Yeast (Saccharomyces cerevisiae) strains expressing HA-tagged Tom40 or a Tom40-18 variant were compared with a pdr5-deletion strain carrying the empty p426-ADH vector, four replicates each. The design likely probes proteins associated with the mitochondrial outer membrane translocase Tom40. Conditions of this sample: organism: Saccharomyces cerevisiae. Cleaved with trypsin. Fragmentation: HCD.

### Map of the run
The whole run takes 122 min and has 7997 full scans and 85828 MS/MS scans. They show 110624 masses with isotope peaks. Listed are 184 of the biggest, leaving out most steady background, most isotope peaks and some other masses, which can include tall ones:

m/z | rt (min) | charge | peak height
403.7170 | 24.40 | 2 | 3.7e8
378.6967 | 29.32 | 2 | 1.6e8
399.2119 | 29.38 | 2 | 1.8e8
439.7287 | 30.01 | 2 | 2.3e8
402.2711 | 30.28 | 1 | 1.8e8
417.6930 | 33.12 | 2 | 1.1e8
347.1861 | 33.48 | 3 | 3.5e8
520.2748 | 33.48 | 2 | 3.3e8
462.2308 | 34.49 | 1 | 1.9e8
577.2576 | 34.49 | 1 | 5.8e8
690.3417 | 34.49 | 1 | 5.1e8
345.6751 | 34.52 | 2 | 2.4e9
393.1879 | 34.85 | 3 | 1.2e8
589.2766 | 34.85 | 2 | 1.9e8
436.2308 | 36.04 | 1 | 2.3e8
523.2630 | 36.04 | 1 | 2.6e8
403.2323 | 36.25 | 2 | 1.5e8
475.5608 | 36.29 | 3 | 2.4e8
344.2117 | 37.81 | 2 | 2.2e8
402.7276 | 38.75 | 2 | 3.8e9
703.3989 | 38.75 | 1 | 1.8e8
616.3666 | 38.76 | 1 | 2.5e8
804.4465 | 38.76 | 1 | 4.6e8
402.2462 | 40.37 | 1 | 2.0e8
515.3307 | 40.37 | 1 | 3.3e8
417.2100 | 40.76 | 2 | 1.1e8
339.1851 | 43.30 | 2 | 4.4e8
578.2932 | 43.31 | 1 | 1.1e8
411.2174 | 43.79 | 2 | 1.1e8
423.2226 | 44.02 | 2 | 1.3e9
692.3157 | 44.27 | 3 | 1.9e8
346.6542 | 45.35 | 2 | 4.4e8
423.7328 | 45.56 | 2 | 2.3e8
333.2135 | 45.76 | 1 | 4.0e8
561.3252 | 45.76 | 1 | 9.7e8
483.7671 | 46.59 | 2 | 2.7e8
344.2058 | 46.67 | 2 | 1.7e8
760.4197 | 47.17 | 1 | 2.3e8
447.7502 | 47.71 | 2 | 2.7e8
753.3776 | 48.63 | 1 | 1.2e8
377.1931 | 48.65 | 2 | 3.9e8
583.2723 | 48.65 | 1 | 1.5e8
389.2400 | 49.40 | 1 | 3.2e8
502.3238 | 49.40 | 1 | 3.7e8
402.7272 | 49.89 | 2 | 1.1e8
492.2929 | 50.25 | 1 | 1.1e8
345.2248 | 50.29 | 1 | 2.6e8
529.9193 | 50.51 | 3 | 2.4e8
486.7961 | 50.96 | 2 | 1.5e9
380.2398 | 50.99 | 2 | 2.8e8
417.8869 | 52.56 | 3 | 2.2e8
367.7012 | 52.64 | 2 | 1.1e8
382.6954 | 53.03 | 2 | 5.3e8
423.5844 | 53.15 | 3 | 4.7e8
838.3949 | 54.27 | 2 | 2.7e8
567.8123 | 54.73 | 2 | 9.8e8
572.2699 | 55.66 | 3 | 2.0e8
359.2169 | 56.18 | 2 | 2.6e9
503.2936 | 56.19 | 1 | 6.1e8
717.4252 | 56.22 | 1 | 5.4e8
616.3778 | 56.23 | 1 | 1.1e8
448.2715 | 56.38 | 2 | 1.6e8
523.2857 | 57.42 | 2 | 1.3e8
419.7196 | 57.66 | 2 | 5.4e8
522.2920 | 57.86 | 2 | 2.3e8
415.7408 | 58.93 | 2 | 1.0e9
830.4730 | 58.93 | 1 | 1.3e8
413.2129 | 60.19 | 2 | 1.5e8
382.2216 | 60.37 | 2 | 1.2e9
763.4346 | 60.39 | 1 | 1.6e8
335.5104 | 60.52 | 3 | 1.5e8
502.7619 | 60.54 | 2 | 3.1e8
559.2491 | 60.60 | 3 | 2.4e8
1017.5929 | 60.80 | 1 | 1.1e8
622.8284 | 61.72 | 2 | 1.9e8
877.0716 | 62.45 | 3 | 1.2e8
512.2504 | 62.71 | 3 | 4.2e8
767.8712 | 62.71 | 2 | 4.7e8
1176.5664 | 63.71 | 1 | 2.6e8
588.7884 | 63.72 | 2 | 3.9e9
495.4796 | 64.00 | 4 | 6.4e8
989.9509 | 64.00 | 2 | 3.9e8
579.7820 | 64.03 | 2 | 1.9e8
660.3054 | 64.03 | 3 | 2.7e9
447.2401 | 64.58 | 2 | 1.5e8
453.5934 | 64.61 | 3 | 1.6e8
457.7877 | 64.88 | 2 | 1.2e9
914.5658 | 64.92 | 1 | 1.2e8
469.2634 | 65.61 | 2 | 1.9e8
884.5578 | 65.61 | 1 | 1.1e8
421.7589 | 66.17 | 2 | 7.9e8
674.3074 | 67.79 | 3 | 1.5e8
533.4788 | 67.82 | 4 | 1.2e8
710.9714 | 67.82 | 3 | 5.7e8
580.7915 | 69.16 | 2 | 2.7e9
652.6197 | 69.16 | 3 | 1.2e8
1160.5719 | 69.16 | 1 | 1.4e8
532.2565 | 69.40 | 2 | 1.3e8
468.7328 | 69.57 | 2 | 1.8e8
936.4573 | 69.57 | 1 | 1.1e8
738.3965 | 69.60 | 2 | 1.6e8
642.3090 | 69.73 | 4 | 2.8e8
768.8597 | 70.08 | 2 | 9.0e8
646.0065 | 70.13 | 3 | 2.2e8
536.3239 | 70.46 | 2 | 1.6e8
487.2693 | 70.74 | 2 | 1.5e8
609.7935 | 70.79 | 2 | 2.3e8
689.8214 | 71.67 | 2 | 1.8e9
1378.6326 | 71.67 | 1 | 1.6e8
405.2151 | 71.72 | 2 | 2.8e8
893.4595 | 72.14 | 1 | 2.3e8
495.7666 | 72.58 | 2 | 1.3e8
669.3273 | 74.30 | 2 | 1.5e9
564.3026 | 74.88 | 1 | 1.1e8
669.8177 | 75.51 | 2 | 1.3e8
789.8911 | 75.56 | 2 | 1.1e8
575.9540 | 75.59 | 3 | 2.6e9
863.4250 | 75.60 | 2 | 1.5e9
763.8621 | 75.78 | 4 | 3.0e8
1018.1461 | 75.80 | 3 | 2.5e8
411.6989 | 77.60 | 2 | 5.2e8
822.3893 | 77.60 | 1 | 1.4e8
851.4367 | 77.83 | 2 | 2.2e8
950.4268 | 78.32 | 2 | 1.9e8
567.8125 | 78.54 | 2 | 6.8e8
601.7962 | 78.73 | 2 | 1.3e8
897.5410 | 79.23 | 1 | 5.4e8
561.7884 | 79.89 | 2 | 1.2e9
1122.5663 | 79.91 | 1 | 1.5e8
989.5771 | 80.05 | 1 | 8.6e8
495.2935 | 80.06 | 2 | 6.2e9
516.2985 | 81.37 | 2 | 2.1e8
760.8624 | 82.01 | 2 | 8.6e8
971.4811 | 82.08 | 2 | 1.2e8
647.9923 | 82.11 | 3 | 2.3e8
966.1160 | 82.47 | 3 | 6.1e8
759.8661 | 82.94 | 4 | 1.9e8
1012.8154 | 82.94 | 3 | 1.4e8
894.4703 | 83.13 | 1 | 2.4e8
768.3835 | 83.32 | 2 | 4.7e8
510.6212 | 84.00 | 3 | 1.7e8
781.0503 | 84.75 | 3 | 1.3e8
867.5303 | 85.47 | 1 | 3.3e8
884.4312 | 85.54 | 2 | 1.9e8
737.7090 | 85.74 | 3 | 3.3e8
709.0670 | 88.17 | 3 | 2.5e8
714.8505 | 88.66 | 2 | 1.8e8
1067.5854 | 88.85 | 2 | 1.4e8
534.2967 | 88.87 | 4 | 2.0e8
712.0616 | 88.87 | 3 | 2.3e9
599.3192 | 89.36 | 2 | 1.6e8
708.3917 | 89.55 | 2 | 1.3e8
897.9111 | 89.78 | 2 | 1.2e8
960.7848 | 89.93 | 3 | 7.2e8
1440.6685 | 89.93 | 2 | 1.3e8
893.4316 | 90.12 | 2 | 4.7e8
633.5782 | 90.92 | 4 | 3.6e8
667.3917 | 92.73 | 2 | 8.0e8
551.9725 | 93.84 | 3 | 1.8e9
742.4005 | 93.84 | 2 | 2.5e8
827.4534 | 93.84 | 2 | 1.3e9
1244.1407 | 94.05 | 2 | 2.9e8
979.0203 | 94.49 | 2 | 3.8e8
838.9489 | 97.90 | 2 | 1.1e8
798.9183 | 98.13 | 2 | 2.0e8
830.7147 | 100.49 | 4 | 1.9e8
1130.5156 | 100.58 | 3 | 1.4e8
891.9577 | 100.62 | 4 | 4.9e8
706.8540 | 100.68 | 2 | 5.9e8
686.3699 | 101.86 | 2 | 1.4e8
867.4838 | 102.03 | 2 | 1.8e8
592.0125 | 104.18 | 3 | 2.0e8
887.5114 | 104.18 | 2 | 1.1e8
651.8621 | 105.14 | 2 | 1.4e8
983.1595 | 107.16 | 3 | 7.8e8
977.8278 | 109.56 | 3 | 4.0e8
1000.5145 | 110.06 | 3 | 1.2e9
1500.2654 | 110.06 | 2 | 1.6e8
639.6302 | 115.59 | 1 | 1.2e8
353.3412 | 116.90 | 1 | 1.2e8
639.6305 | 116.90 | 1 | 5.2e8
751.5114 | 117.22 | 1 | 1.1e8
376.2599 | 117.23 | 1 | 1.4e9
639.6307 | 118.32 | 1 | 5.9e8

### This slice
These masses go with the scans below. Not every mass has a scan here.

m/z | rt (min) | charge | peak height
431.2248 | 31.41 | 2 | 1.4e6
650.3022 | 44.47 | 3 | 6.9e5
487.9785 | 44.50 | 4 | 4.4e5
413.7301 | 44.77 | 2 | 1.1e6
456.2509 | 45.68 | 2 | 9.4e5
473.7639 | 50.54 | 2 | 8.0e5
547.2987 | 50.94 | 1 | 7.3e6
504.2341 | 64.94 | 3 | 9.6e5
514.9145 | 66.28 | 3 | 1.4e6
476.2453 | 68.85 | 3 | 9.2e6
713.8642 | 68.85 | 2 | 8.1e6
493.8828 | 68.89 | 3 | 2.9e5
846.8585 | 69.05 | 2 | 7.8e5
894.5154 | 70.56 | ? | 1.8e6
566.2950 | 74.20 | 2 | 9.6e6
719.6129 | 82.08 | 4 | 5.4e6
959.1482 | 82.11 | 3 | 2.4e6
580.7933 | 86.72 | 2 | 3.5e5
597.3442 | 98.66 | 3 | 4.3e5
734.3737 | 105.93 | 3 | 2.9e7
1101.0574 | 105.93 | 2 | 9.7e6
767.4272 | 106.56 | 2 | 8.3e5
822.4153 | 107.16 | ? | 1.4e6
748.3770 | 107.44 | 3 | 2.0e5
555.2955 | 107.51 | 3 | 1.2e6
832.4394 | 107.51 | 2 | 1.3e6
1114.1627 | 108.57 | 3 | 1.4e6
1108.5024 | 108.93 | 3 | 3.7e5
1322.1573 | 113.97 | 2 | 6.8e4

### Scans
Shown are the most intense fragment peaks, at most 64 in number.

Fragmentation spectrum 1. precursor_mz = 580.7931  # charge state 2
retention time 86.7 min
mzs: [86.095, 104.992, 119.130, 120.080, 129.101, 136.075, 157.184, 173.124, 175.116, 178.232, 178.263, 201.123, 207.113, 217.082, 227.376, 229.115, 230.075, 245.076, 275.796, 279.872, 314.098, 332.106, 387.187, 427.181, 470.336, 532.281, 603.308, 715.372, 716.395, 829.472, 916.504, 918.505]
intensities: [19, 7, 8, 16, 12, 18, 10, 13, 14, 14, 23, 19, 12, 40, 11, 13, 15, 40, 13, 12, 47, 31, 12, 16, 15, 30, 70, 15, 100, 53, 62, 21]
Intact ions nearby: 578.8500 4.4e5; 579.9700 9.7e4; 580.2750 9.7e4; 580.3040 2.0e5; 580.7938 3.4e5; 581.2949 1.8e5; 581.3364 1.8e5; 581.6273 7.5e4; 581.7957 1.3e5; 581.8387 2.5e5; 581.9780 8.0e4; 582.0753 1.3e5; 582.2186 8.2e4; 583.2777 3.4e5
Ion assignments: 175.116 -> y1, 603.308 -> y5, 716.395 -> y6, 829.472 -> y7, 916.504 -> y8, 245.076 -> b2, 332.106 -> b3, 314.098 -> b3-H2O, 427.181 -> b4-H2O, 217.082 -> a2, 201.123 -> internal SL, 86.095 -> imm(L/I)
Assignment: DESLLADELR (near certain, 99%)

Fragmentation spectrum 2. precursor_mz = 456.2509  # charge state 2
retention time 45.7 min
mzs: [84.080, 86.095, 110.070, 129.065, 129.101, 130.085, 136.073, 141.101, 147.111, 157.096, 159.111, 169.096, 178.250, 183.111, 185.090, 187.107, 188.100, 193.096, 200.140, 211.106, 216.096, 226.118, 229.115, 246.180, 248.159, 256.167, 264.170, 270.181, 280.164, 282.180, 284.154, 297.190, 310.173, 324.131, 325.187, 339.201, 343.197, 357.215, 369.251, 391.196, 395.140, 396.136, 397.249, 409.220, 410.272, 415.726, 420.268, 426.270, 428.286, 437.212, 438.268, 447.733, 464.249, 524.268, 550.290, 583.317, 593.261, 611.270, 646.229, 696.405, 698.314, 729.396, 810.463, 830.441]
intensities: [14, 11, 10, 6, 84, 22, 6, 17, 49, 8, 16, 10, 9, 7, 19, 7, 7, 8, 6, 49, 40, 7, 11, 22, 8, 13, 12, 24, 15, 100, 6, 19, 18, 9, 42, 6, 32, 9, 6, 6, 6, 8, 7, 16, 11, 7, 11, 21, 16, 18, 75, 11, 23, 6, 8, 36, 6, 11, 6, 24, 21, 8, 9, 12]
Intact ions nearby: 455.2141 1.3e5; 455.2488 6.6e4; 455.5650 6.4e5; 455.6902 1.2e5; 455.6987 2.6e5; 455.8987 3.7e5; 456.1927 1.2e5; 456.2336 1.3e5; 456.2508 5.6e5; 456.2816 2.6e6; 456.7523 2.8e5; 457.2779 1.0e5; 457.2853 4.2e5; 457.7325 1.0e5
Ion assignments: 147.111 -> y1, 397.249 -> y3, 583.317 -> y5, 696.405 -> y6, 216.096 -> b2, 129.101 -> y1-H2O, 130.085 -> y1-NH3, 188.100 -> a2, 447.733 -> parent-NH3 2+, 84.080 -> imm(K-NH3), 86.095 -> imm(L/I), 110.070 -> imm(H)
Assignment: TNIGEHIK (very likely, 85%); or other (long shot, 15%)

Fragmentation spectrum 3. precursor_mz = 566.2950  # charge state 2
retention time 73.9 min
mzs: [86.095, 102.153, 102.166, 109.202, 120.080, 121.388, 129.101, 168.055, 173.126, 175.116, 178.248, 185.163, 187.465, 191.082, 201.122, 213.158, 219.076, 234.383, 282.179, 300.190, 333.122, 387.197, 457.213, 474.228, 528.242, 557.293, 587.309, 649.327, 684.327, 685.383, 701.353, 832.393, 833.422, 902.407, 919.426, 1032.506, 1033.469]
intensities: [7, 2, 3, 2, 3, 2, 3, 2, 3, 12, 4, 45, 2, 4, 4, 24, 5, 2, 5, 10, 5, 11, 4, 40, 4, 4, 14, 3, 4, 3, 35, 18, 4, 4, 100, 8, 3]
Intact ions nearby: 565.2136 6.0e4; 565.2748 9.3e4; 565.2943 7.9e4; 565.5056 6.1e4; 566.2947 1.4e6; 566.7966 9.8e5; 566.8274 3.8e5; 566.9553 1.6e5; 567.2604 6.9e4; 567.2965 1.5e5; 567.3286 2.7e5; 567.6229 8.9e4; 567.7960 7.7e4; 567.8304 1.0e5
Ion assignments: 175.116 -> y1, 387.197 -> y3, 474.228 -> y4, 587.309 -> y5, 701.353 -> y6, 832.393 -> y7, 919.426 -> y8, 1032.506 -> y9, 213.158 -> b2, 300.190 -> b3, 684.327 -> y6-NH3, 902.407 -> y8-NH3, 282.179 -> b3-H2O, 528.242 -> b5-NH3, 185.163 -> a2, 173.126 -> internal LS-CO, 201.122 -> internal LS, 333.122 -> internal SMN, 86.095 -> imm(L/I)
Assignment: VLSMNISPDR (near certain, 99%)

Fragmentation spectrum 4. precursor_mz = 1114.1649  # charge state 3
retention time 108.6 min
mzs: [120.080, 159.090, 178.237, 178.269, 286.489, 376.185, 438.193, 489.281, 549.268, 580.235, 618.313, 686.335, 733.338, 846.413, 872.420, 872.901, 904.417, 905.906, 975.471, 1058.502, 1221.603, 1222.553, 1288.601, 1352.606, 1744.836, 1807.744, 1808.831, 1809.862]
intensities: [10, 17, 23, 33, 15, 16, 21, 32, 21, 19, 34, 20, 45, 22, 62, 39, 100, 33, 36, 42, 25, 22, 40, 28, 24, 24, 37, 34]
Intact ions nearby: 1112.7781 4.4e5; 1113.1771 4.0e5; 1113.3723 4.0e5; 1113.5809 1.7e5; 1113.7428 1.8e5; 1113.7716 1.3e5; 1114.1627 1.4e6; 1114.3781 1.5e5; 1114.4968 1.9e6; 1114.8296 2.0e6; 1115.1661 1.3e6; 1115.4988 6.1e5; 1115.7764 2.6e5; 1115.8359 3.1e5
Ion assignments: 489.281 -> y4, 618.313 -> y5, 733.338 -> y6, 846.413 -> y7, 975.471 -> y8, 1352.606 -> y11, 904.417 -> y16 2+, 580.235 -> b4, 1288.601 -> y11-CH4SO, 120.080 -> imm(F), 159.090 -> imm(W)
Assignment: WTYEEFESFTNVPN[+0.9840]GSVM[+15.9949]VMELDESINR (toss-up, 45%); or WTYEEFESFTNVPNGSVMVM[+15.9949]ELDESINR as its M+1 isotope (long shot, 20%); or WTYEEFESFTNVPNGSVM[+15.9949]VMELDESINR as its M+1 isotope (long shot, 20%)

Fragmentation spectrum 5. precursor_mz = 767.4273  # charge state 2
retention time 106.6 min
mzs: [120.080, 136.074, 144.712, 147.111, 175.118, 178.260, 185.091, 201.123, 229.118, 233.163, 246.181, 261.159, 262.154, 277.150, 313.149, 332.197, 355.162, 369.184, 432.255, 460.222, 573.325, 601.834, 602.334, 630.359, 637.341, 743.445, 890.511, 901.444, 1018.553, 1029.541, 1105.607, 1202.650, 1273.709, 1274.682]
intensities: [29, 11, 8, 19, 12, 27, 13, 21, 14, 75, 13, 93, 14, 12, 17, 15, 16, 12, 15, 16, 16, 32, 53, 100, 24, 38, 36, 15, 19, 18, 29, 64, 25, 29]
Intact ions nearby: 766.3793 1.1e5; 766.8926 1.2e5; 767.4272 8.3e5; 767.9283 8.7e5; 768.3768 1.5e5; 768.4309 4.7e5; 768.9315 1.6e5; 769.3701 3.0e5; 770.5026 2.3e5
Ion assignments: 147.111 -> y1, 246.181 -> y2, 432.255 -> y3, 630.359 -> y5, 743.445 -> y6, 890.511 -> y7, 1018.553 -> y8, 1105.607 -> y9, 1202.650 -> y10, 601.834 -> y10 2+, 1273.709 -> y11, 637.341 -> y11 2+, 261.159 -> b2, 332.197 -> b3, 233.163 -> a2, 185.091 -> internal PS, 313.149 -> internal PSQ, 120.080 -> imm(F)
Assignment: IFAPSQFLPTWVK (toss-up, 50%); or LFAPSQFLPTWVK (toss-up, 50%)
Mass alone cannot separate the I and L versions.

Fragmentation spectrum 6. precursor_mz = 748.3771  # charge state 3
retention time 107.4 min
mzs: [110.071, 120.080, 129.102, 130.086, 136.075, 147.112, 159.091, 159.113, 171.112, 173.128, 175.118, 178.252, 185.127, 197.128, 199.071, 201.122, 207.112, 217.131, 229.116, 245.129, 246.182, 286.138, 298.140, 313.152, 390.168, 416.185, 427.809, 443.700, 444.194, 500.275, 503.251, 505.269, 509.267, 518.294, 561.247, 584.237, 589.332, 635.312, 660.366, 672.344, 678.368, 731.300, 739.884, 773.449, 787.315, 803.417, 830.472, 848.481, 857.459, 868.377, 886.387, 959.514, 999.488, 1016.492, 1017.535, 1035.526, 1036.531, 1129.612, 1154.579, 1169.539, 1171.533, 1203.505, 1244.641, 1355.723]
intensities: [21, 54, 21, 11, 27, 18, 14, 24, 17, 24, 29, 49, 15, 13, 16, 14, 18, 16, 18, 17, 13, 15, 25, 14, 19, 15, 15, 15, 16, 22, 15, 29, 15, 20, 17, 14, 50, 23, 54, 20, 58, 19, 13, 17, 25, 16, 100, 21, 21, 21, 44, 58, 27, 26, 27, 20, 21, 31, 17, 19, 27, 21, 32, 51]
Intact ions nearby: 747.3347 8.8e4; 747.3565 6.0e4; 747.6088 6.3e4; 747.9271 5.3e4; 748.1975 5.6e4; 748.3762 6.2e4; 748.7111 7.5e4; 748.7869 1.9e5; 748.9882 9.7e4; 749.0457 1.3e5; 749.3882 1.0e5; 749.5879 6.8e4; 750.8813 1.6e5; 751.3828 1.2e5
Ion assignments: 175.118 -> y1, 518.294 -> y4, 589.332 -> y5, 660.366 -> y6, 773.449 -> y7, 830.472 -> y8, 959.514 -> y9, 1129.612 -> y11, 1244.641 -> y12, 787.315 -> b8, 886.387 -> b9, 443.700 -> b9 2+, 999.488 -> b10, 1171.533 -> b12, 500.275 -> y4-H2O, 584.237 -> b6-H2O, 868.377 -> b9-H2O, 286.138 -> internal IDG
Assignment: [+42.0106]-SGDKGDANVIDGLEGLAATIER (toss-up, 55%); or other (toss-up, 45%)

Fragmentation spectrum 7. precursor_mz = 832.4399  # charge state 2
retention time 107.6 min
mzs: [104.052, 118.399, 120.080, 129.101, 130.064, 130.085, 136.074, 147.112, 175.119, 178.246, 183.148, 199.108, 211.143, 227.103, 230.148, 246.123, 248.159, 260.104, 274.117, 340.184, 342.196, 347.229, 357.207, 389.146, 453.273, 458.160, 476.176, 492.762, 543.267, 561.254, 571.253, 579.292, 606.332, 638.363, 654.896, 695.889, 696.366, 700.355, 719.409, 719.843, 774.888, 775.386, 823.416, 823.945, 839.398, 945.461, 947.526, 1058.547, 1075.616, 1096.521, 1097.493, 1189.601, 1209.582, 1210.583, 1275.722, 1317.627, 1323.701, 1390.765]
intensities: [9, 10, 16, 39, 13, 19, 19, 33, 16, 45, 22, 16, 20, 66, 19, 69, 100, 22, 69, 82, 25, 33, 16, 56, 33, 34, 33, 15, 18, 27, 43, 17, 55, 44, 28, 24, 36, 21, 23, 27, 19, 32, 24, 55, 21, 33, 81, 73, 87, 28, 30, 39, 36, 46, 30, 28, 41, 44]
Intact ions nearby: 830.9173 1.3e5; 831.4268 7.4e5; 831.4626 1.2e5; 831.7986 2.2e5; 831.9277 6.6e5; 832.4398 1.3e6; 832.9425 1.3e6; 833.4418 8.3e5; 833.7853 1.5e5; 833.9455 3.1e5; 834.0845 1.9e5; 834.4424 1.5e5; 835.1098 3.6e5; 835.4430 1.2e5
Ion assignments: 147.112 -> y1, 248.159 -> y2, 347.229 -> y3, 606.332 -> y5, 719.409 -> y6, 947.526 -> y8, 1075.616 -> y9, 1275.722 -> y11, 638.363 -> y11 2+, 1390.765 -> y12, 695.889 -> y12 2+, 274.117 -> b2, 389.146 -> b3, 476.176 -> b4, 945.461 -> b8, 1058.547 -> b9, 1189.601 -> b10, 1317.627 -> b11, 129.101 -> y1-H2O, 130.085 -> y1-NH3, 230.148 -> y2-H2O, 458.160 -> b4-H2O, 571.253 -> b5-H2O, 700.355 -> b12-NH3 2+, 246.123 -> a2, 260.104 -> internal MQ, 104.052 -> imm(M)
Assignment: SWDSLKDLIMQVTK (near certain, 99%)

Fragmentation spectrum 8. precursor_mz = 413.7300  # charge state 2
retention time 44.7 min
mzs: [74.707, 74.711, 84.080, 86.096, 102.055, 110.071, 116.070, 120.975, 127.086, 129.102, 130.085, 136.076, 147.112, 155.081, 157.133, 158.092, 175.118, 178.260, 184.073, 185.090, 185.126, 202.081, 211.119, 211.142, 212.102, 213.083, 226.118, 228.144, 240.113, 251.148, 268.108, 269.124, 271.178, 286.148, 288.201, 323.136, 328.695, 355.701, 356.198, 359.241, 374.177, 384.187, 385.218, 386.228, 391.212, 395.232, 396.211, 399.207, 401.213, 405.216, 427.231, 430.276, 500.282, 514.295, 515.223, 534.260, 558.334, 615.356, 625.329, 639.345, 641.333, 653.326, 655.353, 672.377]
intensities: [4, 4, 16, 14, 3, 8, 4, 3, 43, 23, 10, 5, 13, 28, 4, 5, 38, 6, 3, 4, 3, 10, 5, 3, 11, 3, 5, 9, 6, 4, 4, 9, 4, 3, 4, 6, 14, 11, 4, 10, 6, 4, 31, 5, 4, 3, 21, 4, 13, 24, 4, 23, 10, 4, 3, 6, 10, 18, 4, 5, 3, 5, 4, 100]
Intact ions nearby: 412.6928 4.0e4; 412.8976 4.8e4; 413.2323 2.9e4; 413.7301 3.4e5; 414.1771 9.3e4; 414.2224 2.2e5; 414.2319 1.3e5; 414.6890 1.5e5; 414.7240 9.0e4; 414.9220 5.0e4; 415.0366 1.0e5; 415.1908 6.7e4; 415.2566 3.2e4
Ion assignments: 175.118 -> y1, 288.201 -> y2, 359.241 -> y3, 430.276 -> y4, 558.334 -> y5, 615.356 -> y6, 672.377 -> y7, 385.218 -> y8 2+, 155.081 -> b2, 212.102 -> b3, 269.124 -> b4, 158.092 -> y1-NH3, 271.178 -> y2-NH3, 655.353 -> y7-NH3, 127.086 -> a2, 405.216 -> parent-NH3 2+, 157.133 -> internal AL-CO, 185.126 -> internal AL, 86.096 -> imm(L/I)
Assignment: GPGGQAALR (near certain, 99%)

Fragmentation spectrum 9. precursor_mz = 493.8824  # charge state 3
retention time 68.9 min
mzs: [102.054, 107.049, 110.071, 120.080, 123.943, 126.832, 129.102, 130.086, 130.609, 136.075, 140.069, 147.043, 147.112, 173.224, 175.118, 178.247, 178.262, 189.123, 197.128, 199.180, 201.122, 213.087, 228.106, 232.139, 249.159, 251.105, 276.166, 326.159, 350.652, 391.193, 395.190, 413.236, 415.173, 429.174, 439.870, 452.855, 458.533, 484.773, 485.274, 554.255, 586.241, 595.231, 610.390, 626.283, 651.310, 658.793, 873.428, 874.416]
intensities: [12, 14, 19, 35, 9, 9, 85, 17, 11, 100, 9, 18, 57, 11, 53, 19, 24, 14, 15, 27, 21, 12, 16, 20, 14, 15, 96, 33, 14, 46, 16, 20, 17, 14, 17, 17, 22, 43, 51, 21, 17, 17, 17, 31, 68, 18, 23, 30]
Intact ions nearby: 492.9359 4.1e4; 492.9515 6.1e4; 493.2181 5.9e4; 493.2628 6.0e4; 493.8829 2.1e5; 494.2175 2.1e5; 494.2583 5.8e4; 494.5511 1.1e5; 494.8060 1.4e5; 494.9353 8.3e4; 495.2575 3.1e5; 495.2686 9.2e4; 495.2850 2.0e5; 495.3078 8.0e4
Ion assignments: 175.118 -> y1, 276.166 -> y2, 391.193 -> y3, 554.255 -> y4, 651.310 -> y5, 326.159 -> y5 2+, 658.793 -> y10 2+, 350.652 -> b5 2+, 415.173 -> b6 2+, 102.054 -> imm(E), 136.075 -> imm(Y)
Assignment: YKELIEPYDTR plus an iron(III) ion in place of three protons (+52.911 Da), site not determined (very likely, 90%)

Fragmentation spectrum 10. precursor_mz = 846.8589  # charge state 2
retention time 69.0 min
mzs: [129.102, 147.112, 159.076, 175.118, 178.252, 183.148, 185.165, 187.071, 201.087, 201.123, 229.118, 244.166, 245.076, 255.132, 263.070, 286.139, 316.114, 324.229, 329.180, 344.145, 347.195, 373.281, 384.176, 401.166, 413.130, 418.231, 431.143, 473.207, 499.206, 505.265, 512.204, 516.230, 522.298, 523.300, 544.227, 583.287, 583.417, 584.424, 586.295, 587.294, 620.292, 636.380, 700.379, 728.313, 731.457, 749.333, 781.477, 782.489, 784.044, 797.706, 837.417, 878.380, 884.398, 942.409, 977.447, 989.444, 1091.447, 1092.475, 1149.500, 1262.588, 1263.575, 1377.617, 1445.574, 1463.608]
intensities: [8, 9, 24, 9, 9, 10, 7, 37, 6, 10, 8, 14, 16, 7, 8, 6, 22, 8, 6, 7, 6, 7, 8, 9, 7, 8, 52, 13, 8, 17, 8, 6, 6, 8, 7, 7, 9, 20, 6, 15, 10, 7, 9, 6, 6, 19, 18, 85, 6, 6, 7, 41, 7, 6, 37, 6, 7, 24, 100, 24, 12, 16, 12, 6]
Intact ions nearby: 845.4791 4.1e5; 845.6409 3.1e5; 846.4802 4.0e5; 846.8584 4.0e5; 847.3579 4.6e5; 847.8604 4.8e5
Ion assignments: 147.112 -> y1, 347.195 -> y3, 418.231 -> y4, 505.265 -> y5, 620.292 -> y6, 749.333 -> y7, 878.380 -> y8, 977.447 -> y9, 1092.475 -> y10, 1149.500 -> y11, 1262.588 -> y12, 1377.617 -> y13, 187.071 -> b2, 316.114 -> b3, 431.143 -> b4, 544.227 -> b5, 129.102 -> y1-H2O, 201.123 -> y2-NH3, 329.180 -> y3-H2O, 413.130 -> b4-H2O, 159.076 -> a2, 516.230 -> a5, 201.087 -> internal AE, 229.118 -> internal DL, 245.076 -> internal ED, 286.139 -> internal DLG, 344.145 -> internal DVE, 401.166 -> internal DLGD
Assignment: DAEDLGDVEEDSAEAK (near certain, 99%)

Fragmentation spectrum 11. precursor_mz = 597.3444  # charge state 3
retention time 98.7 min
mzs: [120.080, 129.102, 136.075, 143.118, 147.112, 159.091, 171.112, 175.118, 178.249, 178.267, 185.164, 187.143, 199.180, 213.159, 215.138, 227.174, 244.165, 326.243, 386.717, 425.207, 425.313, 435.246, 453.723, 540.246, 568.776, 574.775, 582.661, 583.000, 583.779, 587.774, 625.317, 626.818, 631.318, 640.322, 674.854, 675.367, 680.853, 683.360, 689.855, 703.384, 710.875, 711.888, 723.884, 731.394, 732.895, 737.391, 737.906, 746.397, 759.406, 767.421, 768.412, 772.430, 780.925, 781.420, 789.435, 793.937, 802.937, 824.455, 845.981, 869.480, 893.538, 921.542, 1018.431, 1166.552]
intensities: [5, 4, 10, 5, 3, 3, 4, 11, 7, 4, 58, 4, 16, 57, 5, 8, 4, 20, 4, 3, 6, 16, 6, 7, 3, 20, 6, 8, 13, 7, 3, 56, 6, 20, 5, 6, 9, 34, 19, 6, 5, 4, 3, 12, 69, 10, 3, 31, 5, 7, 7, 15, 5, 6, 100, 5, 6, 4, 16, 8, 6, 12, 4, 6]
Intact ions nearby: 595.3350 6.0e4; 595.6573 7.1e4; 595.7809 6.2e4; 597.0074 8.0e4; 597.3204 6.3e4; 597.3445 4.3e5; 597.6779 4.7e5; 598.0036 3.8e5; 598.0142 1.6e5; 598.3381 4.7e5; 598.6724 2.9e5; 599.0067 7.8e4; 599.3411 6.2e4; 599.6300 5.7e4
Ion assignments: 175.118 -> y1, 921.542 -> y7, 683.360 -> y13 2+, 732.895 -> y14 2+, 789.435 -> y15 2+, 213.159 -> b2, 326.243 -> b3, 425.313 -> b4, 869.480 -> b10, 674.854 -> y13-NH3 2+, 723.884 -> y14-H2O 2+, 780.925 -> y15-NH3 2+, 185.164 -> a2, 120.080 -> imm(F), 143.118 -> imm(K(ac)), 781.420 -> y15-NH3 2+ isotope
Assignment: LVLVGDGGTGKTTFVK[+42.0106]R (long shot, 20%); or LVLVGDGGTGK[+42.0106]TTFVKR (long shot, 10%); or other (likely, 70%)
Positional isomers that this scan does not fully resolve.

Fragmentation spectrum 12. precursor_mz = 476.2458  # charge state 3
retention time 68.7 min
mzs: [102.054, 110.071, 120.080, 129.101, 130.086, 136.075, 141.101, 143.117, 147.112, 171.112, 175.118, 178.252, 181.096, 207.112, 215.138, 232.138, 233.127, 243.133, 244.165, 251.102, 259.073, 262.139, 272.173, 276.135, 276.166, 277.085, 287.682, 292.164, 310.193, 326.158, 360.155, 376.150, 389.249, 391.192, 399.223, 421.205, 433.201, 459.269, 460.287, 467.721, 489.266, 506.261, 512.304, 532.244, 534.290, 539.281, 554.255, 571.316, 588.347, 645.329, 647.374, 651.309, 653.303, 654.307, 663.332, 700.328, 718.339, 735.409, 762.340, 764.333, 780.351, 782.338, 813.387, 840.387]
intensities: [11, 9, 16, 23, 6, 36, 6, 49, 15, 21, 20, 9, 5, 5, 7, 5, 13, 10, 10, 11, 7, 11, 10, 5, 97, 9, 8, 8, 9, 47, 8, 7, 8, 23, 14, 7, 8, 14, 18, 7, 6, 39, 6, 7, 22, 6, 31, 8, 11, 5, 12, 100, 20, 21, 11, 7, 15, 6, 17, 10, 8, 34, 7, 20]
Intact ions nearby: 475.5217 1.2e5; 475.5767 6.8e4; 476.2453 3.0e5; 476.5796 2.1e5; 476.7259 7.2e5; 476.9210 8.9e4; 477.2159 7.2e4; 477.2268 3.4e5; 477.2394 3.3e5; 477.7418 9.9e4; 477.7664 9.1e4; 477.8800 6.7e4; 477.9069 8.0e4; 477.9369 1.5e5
Against scan 9, this peptide measures about 52.91 Da lighter. The peaks in common include scan 9's y1, y2, y3, y4, y5 and y5 2+.
Ion assignments: 175.118 -> y1, 276.166 -> y2, 391.192 -> y3, 554.255 -> y4, 651.309 -> y5, 326.158 -> y5 2+, 780.351 -> y6, 292.164 -> b2, 421.205 -> b3, 534.290 -> b4, 647.374 -> b5, 762.340 -> y6-H2O, 215.138 -> internal EL-CO, 243.133 -> internal EL, 376.150 -> internal PYD, 102.054 -> imm(E), 136.075 -> imm(Y)
Assignment: YKELIEPYDTR (near certain, 99%)

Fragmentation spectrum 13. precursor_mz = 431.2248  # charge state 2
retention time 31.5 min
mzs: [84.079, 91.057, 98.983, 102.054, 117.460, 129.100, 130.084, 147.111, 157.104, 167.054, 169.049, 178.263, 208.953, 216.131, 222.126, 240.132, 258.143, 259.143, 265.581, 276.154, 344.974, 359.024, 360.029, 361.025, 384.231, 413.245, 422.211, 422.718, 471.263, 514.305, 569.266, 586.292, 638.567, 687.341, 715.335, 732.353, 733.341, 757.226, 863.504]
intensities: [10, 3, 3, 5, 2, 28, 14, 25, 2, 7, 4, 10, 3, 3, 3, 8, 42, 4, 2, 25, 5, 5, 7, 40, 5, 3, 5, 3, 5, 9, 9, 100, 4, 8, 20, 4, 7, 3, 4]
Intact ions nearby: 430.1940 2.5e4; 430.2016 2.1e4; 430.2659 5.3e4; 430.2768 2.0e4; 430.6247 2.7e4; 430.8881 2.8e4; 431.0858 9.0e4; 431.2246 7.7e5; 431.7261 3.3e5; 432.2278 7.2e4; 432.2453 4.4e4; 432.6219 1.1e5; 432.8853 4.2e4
Ion assignments: none made
Assignment: none found

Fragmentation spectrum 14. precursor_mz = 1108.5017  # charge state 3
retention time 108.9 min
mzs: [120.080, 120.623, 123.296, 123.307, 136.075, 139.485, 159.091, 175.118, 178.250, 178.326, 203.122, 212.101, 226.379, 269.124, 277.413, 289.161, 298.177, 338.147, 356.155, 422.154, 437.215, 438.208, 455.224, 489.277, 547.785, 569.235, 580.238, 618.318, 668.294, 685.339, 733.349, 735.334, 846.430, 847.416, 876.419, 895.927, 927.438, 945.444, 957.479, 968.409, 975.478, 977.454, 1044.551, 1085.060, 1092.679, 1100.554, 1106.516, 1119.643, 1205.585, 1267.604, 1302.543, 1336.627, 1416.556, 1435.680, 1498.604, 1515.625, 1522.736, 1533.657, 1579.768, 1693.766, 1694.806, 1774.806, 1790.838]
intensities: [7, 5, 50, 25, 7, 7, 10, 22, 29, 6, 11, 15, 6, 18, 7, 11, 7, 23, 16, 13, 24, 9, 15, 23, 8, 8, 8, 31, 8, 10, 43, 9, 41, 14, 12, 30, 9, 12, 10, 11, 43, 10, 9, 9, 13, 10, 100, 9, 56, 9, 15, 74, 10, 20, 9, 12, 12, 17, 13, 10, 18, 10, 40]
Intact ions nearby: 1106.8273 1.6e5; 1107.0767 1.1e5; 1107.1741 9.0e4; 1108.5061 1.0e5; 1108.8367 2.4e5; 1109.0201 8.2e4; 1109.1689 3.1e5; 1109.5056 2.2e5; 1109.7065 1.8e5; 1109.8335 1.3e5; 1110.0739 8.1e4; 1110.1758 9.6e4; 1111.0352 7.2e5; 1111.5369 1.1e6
Ion assignments: 175.118 -> y1, 289.161 -> y2, 489.277 -> y4, 618.318 -> y5, 733.349 -> y6, 846.430 -> y7, 975.478 -> y8, 1106.516 -> y9, 1205.585 -> y10, 1336.627 -> y11, 1435.680 -> y12, 1522.736 -> y13, 1579.768 -> y14, 1693.766 -> y15, 1790.838 -> y16, 895.927 -> y16 2+, 945.444 -> y17 2+, 580.238 -> b4, 1533.657 -> b12, 957.479 -> y8-H2O, 1302.543 -> b10-H2O, 1416.556 -> b11-H2O, 1515.625 -> b12-H2O, 212.101 -> internal PN, 269.124 -> internal PNG, 356.155 -> internal PNGS, 422.154 -> internal YEE, 455.224 -> internal PNGSV, 120.080 -> imm(F), 136.075 -> imm(Y), 159.091 -> imm(W)
Assignment: WTYEEFESFTNVPNGSVMVMELDESINR (near certain, 99%)

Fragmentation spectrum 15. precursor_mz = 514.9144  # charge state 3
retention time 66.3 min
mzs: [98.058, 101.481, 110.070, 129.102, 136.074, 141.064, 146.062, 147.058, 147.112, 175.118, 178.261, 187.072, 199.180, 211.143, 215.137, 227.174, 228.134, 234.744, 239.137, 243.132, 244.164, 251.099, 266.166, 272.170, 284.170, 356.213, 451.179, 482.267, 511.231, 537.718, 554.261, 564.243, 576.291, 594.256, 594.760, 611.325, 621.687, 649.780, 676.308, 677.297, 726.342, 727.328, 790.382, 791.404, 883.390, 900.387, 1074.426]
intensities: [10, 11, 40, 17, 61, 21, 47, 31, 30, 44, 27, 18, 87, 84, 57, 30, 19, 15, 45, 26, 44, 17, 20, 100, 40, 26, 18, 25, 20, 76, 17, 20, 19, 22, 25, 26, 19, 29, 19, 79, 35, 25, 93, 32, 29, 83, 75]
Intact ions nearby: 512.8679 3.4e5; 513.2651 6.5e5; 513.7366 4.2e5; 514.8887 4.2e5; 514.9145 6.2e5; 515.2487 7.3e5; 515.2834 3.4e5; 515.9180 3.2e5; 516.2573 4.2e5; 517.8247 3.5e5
Ion assignments: 147.112 -> y1, 244.164 -> y2, 482.267 -> y4, 611.325 -> y5, 726.342 -> y6, 900.387 -> y7, 1074.426 -> y8, 537.718 -> y8 2+, 594.256 -> y9 2+, 227.174 -> b2, 356.213 -> b3, 129.102 -> y1-H2O, 649.780 -> y10-H2O 2+, 199.180 -> a2, 110.070 -> imm(H), 594.760 -> y9 2+ isotope
Assignment: ILEIC[+71.0371]C[+71.0371]DETHPK (very likely, 90%)

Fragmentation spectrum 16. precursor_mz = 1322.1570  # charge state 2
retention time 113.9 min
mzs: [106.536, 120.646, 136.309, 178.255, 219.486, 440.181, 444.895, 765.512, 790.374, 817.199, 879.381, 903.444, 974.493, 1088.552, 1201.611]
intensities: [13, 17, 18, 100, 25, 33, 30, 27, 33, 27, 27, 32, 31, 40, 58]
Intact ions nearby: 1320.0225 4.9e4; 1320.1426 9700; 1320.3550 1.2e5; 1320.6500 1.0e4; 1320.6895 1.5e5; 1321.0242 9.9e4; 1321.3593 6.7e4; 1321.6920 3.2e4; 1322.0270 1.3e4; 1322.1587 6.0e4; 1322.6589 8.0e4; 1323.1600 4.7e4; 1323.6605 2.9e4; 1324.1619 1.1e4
Ion assignments: 790.374 -> y7, 903.444 -> y8, 974.493 -> y9, 1088.552 -> y10, 1201.611 -> y11, 440.181 -> b3
Assignment: [+42.0106]-SFYQPSLSLYDVLNALSNQTGQR (toss-up, 60%); or other (toss-up, 40%)

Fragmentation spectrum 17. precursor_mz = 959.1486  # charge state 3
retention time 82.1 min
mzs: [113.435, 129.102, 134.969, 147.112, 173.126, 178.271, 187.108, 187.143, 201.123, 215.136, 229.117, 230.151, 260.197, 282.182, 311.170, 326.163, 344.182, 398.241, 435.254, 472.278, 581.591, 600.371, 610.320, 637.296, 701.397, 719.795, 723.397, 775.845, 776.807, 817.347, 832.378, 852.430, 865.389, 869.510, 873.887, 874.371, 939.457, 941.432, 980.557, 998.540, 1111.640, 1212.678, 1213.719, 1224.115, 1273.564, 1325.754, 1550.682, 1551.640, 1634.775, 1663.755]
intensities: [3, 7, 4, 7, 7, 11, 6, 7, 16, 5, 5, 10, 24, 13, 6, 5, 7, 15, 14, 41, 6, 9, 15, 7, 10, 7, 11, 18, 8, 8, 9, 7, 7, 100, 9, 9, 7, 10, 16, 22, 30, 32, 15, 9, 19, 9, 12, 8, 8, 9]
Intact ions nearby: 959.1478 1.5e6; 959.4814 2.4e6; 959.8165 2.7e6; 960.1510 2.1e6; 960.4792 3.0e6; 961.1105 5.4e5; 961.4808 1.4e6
Ion assignments: 147.112 -> y1, 260.197 -> y2, 472.278 -> y4, 600.371 -> y5, 869.510 -> y8, 435.254 -> y8 2+, 998.540 -> y9, 1111.640 -> y10, 1212.678 -> y11, 1325.754 -> y12, 1224.115 -> y22 2+, 201.123 -> b2, 941.432 -> b9, 1273.564 -> b12, 637.296 -> b12 2+, 1550.682 -> b14, 775.845 -> b14 2+, 1663.755 -> b15, 832.378 -> b15 2+, 939.457 -> b17 2+, 129.102 -> y1-H2O, 980.557 -> y9-H2O, 282.182 -> b3-H2O, 873.887 -> b16-H2O 2+, 173.126 -> a2, 187.108 -> internal SV, 229.117 -> internal VE, 230.151 -> internal TK, 344.182 -> internal TLE, 398.241 -> internal PATK, 610.320 -> internal PATKPD
Assignment: ISVESGGC[+71.0371]HGFQYNLTLEPATKPDIK (very likely, 90%)

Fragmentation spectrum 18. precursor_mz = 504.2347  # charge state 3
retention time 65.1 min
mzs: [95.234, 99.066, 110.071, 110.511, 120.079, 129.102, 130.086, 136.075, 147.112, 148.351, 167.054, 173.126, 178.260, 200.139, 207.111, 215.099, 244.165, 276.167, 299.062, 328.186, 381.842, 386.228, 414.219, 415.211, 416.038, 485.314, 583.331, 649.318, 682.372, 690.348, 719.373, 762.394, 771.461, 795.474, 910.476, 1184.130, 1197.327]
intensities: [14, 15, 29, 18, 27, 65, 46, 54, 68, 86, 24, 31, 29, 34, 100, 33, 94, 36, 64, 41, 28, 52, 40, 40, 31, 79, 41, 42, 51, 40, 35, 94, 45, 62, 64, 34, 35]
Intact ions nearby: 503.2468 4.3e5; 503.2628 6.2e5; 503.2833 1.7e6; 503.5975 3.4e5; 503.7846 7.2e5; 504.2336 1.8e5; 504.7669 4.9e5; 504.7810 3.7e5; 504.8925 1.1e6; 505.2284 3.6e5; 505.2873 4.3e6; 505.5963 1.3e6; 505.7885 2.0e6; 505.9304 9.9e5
Ion assignments: none made
Assignment: none found

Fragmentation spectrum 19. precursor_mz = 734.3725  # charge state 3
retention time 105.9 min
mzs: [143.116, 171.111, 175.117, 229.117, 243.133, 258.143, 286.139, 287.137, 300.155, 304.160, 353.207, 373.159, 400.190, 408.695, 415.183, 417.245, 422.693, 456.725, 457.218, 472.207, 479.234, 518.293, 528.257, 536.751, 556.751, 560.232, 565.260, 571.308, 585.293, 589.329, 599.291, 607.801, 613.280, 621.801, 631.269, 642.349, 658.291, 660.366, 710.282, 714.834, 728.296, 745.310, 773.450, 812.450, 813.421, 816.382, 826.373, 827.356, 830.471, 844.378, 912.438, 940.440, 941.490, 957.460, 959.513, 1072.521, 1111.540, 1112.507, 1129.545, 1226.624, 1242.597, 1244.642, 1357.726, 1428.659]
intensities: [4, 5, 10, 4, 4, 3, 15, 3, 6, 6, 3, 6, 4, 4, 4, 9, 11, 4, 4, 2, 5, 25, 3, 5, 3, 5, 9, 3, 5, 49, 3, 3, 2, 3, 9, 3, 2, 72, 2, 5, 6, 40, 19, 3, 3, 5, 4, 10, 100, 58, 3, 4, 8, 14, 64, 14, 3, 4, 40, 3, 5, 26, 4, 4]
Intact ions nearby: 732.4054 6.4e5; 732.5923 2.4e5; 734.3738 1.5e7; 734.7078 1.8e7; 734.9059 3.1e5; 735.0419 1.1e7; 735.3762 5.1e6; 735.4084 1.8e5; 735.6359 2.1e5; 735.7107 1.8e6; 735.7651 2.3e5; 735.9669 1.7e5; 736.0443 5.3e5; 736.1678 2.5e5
Ion assignments: 175.117 -> y1, 304.160 -> y2, 417.245 -> y3, 518.293 -> y4, 589.329 -> y5, 660.366 -> y6, 773.450 -> y7, 830.471 -> y8, 959.513 -> y9, 1244.642 -> y12, 1357.726 -> y13, 560.232 -> b6, 631.269 -> b7, 745.310 -> b8, 373.159 -> b8 2+, 844.378 -> b9, 422.693 -> b9 2+, 957.460 -> b10, 479.234 -> b10 2+, 536.751 -> b11 2+, 565.260 -> b12 2+, 1242.597 -> b13, 621.801 -> b13 2+, 1428.659 -> b15, 714.834 -> b15 2+, 287.137 -> y2-NH3, 826.373 -> b9-H2O, 827.356 -> b9-NH3, 940.440 -> b10-NH3, 816.382 -> a9, 143.116 -> internal GL-CO, 171.111 -> internal GL, 229.117 -> internal ID, 243.133 -> internal LE, 286.139 -> internal IDG, 300.155 -> internal GLE, 415.183 -> internal DGLE
Assignment: SGDKGDANVIDGLEGLAATIER (near certain, 99%)

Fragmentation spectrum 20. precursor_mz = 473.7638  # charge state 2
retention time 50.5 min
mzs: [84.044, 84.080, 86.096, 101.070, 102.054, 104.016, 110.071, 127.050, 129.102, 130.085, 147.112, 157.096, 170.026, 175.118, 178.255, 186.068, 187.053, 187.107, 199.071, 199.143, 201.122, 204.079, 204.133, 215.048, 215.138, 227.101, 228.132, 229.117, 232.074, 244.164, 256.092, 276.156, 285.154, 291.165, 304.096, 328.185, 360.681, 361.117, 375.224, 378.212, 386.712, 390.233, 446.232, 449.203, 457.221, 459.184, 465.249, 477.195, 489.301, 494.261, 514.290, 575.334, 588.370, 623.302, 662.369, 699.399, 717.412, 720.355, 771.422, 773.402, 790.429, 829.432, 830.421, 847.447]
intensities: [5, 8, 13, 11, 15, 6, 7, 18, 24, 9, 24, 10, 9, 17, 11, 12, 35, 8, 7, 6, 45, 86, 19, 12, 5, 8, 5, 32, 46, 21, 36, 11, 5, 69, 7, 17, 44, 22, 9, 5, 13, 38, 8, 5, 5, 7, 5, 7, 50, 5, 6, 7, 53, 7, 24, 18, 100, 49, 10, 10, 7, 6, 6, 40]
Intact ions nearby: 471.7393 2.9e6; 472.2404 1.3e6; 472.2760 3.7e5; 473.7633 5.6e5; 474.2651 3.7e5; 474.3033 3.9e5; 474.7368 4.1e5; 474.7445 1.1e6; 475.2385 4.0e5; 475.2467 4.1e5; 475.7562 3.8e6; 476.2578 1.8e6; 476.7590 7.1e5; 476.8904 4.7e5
Ion assignments: 147.112 -> y1, 276.156 -> y2, 375.224 -> y3, 575.334 -> y5, 662.369 -> y6, 790.429 -> y7, 847.447 -> y8, 157.096 -> b2, 285.154 -> b3, 130.085 -> y1-NH3, 773.402 -> y7-NH3, 386.712 -> y7-H2O 2+, 829.432 -> y8-H2O, 830.421 -> y8-NH3, 129.102 -> a2, 465.249 -> parent-NH3 2+, 84.044 -> imm(E-H2O), 84.080 -> imm(K-NH3), 86.096 -> imm(L/I), 101.070 -> imm(Q), 102.054 -> imm(E)
Assignment: VGQSSLVEK (near certain, 99%)

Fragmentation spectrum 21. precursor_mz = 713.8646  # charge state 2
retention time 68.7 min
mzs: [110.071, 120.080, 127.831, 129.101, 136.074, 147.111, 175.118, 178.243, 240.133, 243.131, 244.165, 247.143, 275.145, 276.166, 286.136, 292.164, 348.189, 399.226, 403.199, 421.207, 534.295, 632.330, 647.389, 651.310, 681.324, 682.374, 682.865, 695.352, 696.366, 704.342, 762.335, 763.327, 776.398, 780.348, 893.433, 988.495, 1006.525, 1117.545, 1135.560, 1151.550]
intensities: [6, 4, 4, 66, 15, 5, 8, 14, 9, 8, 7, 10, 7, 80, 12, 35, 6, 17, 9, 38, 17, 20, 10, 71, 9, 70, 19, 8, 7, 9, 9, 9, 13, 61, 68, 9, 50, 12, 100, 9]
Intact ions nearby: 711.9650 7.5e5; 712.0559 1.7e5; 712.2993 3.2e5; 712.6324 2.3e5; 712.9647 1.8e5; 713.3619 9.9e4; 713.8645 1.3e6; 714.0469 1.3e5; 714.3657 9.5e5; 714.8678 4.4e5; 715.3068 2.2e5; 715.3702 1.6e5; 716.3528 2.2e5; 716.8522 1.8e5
The same neutral mass as scan 12, in a different charge state and at about the same time. Recurring here: that scan's b2, b3, b4, y1, y2, y5 and y6.
Ion assignments: 175.118 -> y1, 276.166 -> y2, 651.310 -> y5, 780.348 -> y6, 893.433 -> y7, 1006.525 -> y8, 1135.560 -> y9, 632.330 -> y10 2+, 292.164 -> b2, 421.207 -> b3, 534.295 -> b4, 1151.550 -> b9, 762.335 -> y6-H2O, 763.327 -> y6-NH3, 988.495 -> y8-H2O, 1117.545 -> y9-H2O, 403.199 -> b3-H2O, 243.131 -> internal EL, 136.074 -> imm(Y)
Assignment: YKELIEPYDTR (near certain, 99%)

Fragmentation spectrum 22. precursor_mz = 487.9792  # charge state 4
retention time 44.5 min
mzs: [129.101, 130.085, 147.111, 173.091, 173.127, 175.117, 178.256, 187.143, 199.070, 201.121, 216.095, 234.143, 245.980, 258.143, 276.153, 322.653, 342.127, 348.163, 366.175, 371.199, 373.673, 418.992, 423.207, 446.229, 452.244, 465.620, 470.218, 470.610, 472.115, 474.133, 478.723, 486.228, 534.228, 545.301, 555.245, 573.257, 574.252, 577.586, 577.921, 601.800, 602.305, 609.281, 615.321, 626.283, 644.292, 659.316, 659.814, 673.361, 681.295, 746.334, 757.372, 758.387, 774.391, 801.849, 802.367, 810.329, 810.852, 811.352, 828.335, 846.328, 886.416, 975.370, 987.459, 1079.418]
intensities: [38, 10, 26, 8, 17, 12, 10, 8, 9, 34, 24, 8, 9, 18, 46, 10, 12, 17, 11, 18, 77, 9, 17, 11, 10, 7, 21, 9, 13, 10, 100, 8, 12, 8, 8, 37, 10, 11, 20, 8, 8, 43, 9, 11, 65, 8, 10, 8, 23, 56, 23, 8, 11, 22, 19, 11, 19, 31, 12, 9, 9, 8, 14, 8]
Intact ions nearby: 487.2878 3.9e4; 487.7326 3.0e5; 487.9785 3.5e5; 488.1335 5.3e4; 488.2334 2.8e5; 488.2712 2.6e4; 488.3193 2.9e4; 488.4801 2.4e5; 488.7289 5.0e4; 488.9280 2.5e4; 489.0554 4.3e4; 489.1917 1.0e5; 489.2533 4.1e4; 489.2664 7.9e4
Ion assignments: 147.111 -> y1, 234.143 -> y2, 371.199 -> y3, 486.228 -> y4, 573.257 -> y5, 644.292 -> y6, 322.653 -> y6 2+, 757.372 -> y7, 886.416 -> y8, 987.459 -> y9, 601.800 -> y11 2+, 659.316 -> y12 2+, 746.334 -> y13 2+, 810.852 -> y14 2+, 201.121 -> b2, 129.101 -> y1-H2O, 130.085 -> y1-NH3, 555.245 -> y5-H2O, 626.283 -> y6-H2O, 801.849 -> y14-H2O 2+, 173.127 -> a2, 602.305 -> y11 2+ isotope, 659.814 -> y12 2+ isotope, 811.352 -> y14 2+ isotope
Assignment: LSQEC[+71.0371]DSKTEIASDHSK (very likely, 90%)

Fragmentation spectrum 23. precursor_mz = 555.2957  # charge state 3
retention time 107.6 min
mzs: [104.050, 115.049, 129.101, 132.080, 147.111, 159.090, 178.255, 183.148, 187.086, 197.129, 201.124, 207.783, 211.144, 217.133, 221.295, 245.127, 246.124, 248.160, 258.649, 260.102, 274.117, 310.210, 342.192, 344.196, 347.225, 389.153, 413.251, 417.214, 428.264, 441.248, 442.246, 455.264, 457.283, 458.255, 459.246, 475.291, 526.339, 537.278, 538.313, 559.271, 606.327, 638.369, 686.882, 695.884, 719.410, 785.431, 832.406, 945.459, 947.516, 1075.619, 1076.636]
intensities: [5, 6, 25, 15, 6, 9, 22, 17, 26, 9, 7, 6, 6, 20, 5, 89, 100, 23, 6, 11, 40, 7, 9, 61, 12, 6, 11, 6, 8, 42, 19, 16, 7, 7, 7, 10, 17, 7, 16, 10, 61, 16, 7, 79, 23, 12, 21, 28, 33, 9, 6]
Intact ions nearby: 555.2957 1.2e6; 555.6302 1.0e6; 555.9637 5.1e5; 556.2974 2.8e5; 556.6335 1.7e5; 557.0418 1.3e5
The same neutral mass as scan 7, at another charge and at about the same time. Recurring here: scan 7's y2, y3, y5, y6, y8, y9, y11 2+ and y12 2+.
Ion assignments: 147.111 -> y1, 248.160 -> y2, 347.225 -> y3, 475.291 -> y4, 606.327 -> y5, 719.410 -> y6, 947.516 -> y8, 1075.619 -> y9, 538.313 -> y9 2+, 638.369 -> y11 2+, 695.884 -> y12 2+, 274.117 -> b2, 389.153 -> b3, 945.459 -> b8, 129.101 -> y1-H2O, 457.283 -> y4-H2O, 458.255 -> y4-NH3, 686.882 -> y12-H2O 2+, 246.124 -> a2, 201.124 -> internal SL, 104.050 -> imm(M), 159.090 -> imm(W)
Assignment: SWDSLKDLIMQVTK (near certain, 99%)

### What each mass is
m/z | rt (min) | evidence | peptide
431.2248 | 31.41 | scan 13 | unknown
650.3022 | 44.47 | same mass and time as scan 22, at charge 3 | LSQEC[+71.0371]DSKTEIASDHSK
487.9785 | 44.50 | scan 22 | LSQEC[+71.0371]DSKTEIASDHSK
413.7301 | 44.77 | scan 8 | GPGGQAALR
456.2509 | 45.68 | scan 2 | TNIGEHIK
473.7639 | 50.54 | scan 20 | VGQSSLVEK
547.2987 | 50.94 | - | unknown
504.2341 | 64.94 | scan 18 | unknown
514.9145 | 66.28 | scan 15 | ILEIC[+71.0371]C[+71.0371]DETHPK
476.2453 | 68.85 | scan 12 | YKELIEPYDTR
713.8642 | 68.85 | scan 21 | YKELIEPYDTR
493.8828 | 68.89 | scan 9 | YKELIEPYDTR with an iron(III) ion in place of three protons (+52.911 Da); the site is not settled
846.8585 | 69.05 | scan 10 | DAEDLGDVEEDSAEAK
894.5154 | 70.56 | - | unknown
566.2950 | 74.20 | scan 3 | VLSMNISPDR
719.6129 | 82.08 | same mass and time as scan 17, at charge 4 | ISVESGGC[+71.0371]HGFQYNLTLEPATKPDIK
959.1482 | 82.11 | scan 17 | ISVESGGC[+71.0371]HGFQYNLTLEPATKPDIK
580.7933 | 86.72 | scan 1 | DESLLADELR
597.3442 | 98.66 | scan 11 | LVLVGDGGTGKTTFVK[+42.0106]R (only a guess)
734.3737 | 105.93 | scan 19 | SGDKGDANVIDGLEGLAATIER
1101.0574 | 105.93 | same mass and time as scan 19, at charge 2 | SGDKGDANVIDGLEGLAATIER
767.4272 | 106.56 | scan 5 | IFAPSQFLPTWVK (I or L uncertain)
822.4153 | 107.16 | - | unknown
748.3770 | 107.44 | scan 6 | [+42.0106]-SGDKGDANVIDGLEGLAATIER (uncertain)
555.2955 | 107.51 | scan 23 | SWDSLKDLIMQVTK
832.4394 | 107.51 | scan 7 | SWDSLKDLIMQVTK
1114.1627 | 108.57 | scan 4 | WTYEEFESFTNVPN[+0.9840]GSVM[+15.9949]VMELDESINR (modification uncertain)
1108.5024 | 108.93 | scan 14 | WTYEEFESFTNVPNGSVMVMELDESINR
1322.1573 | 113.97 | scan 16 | [+42.0106]-SFYQPSLSLYDVLNALSNQTGQR (uncertain)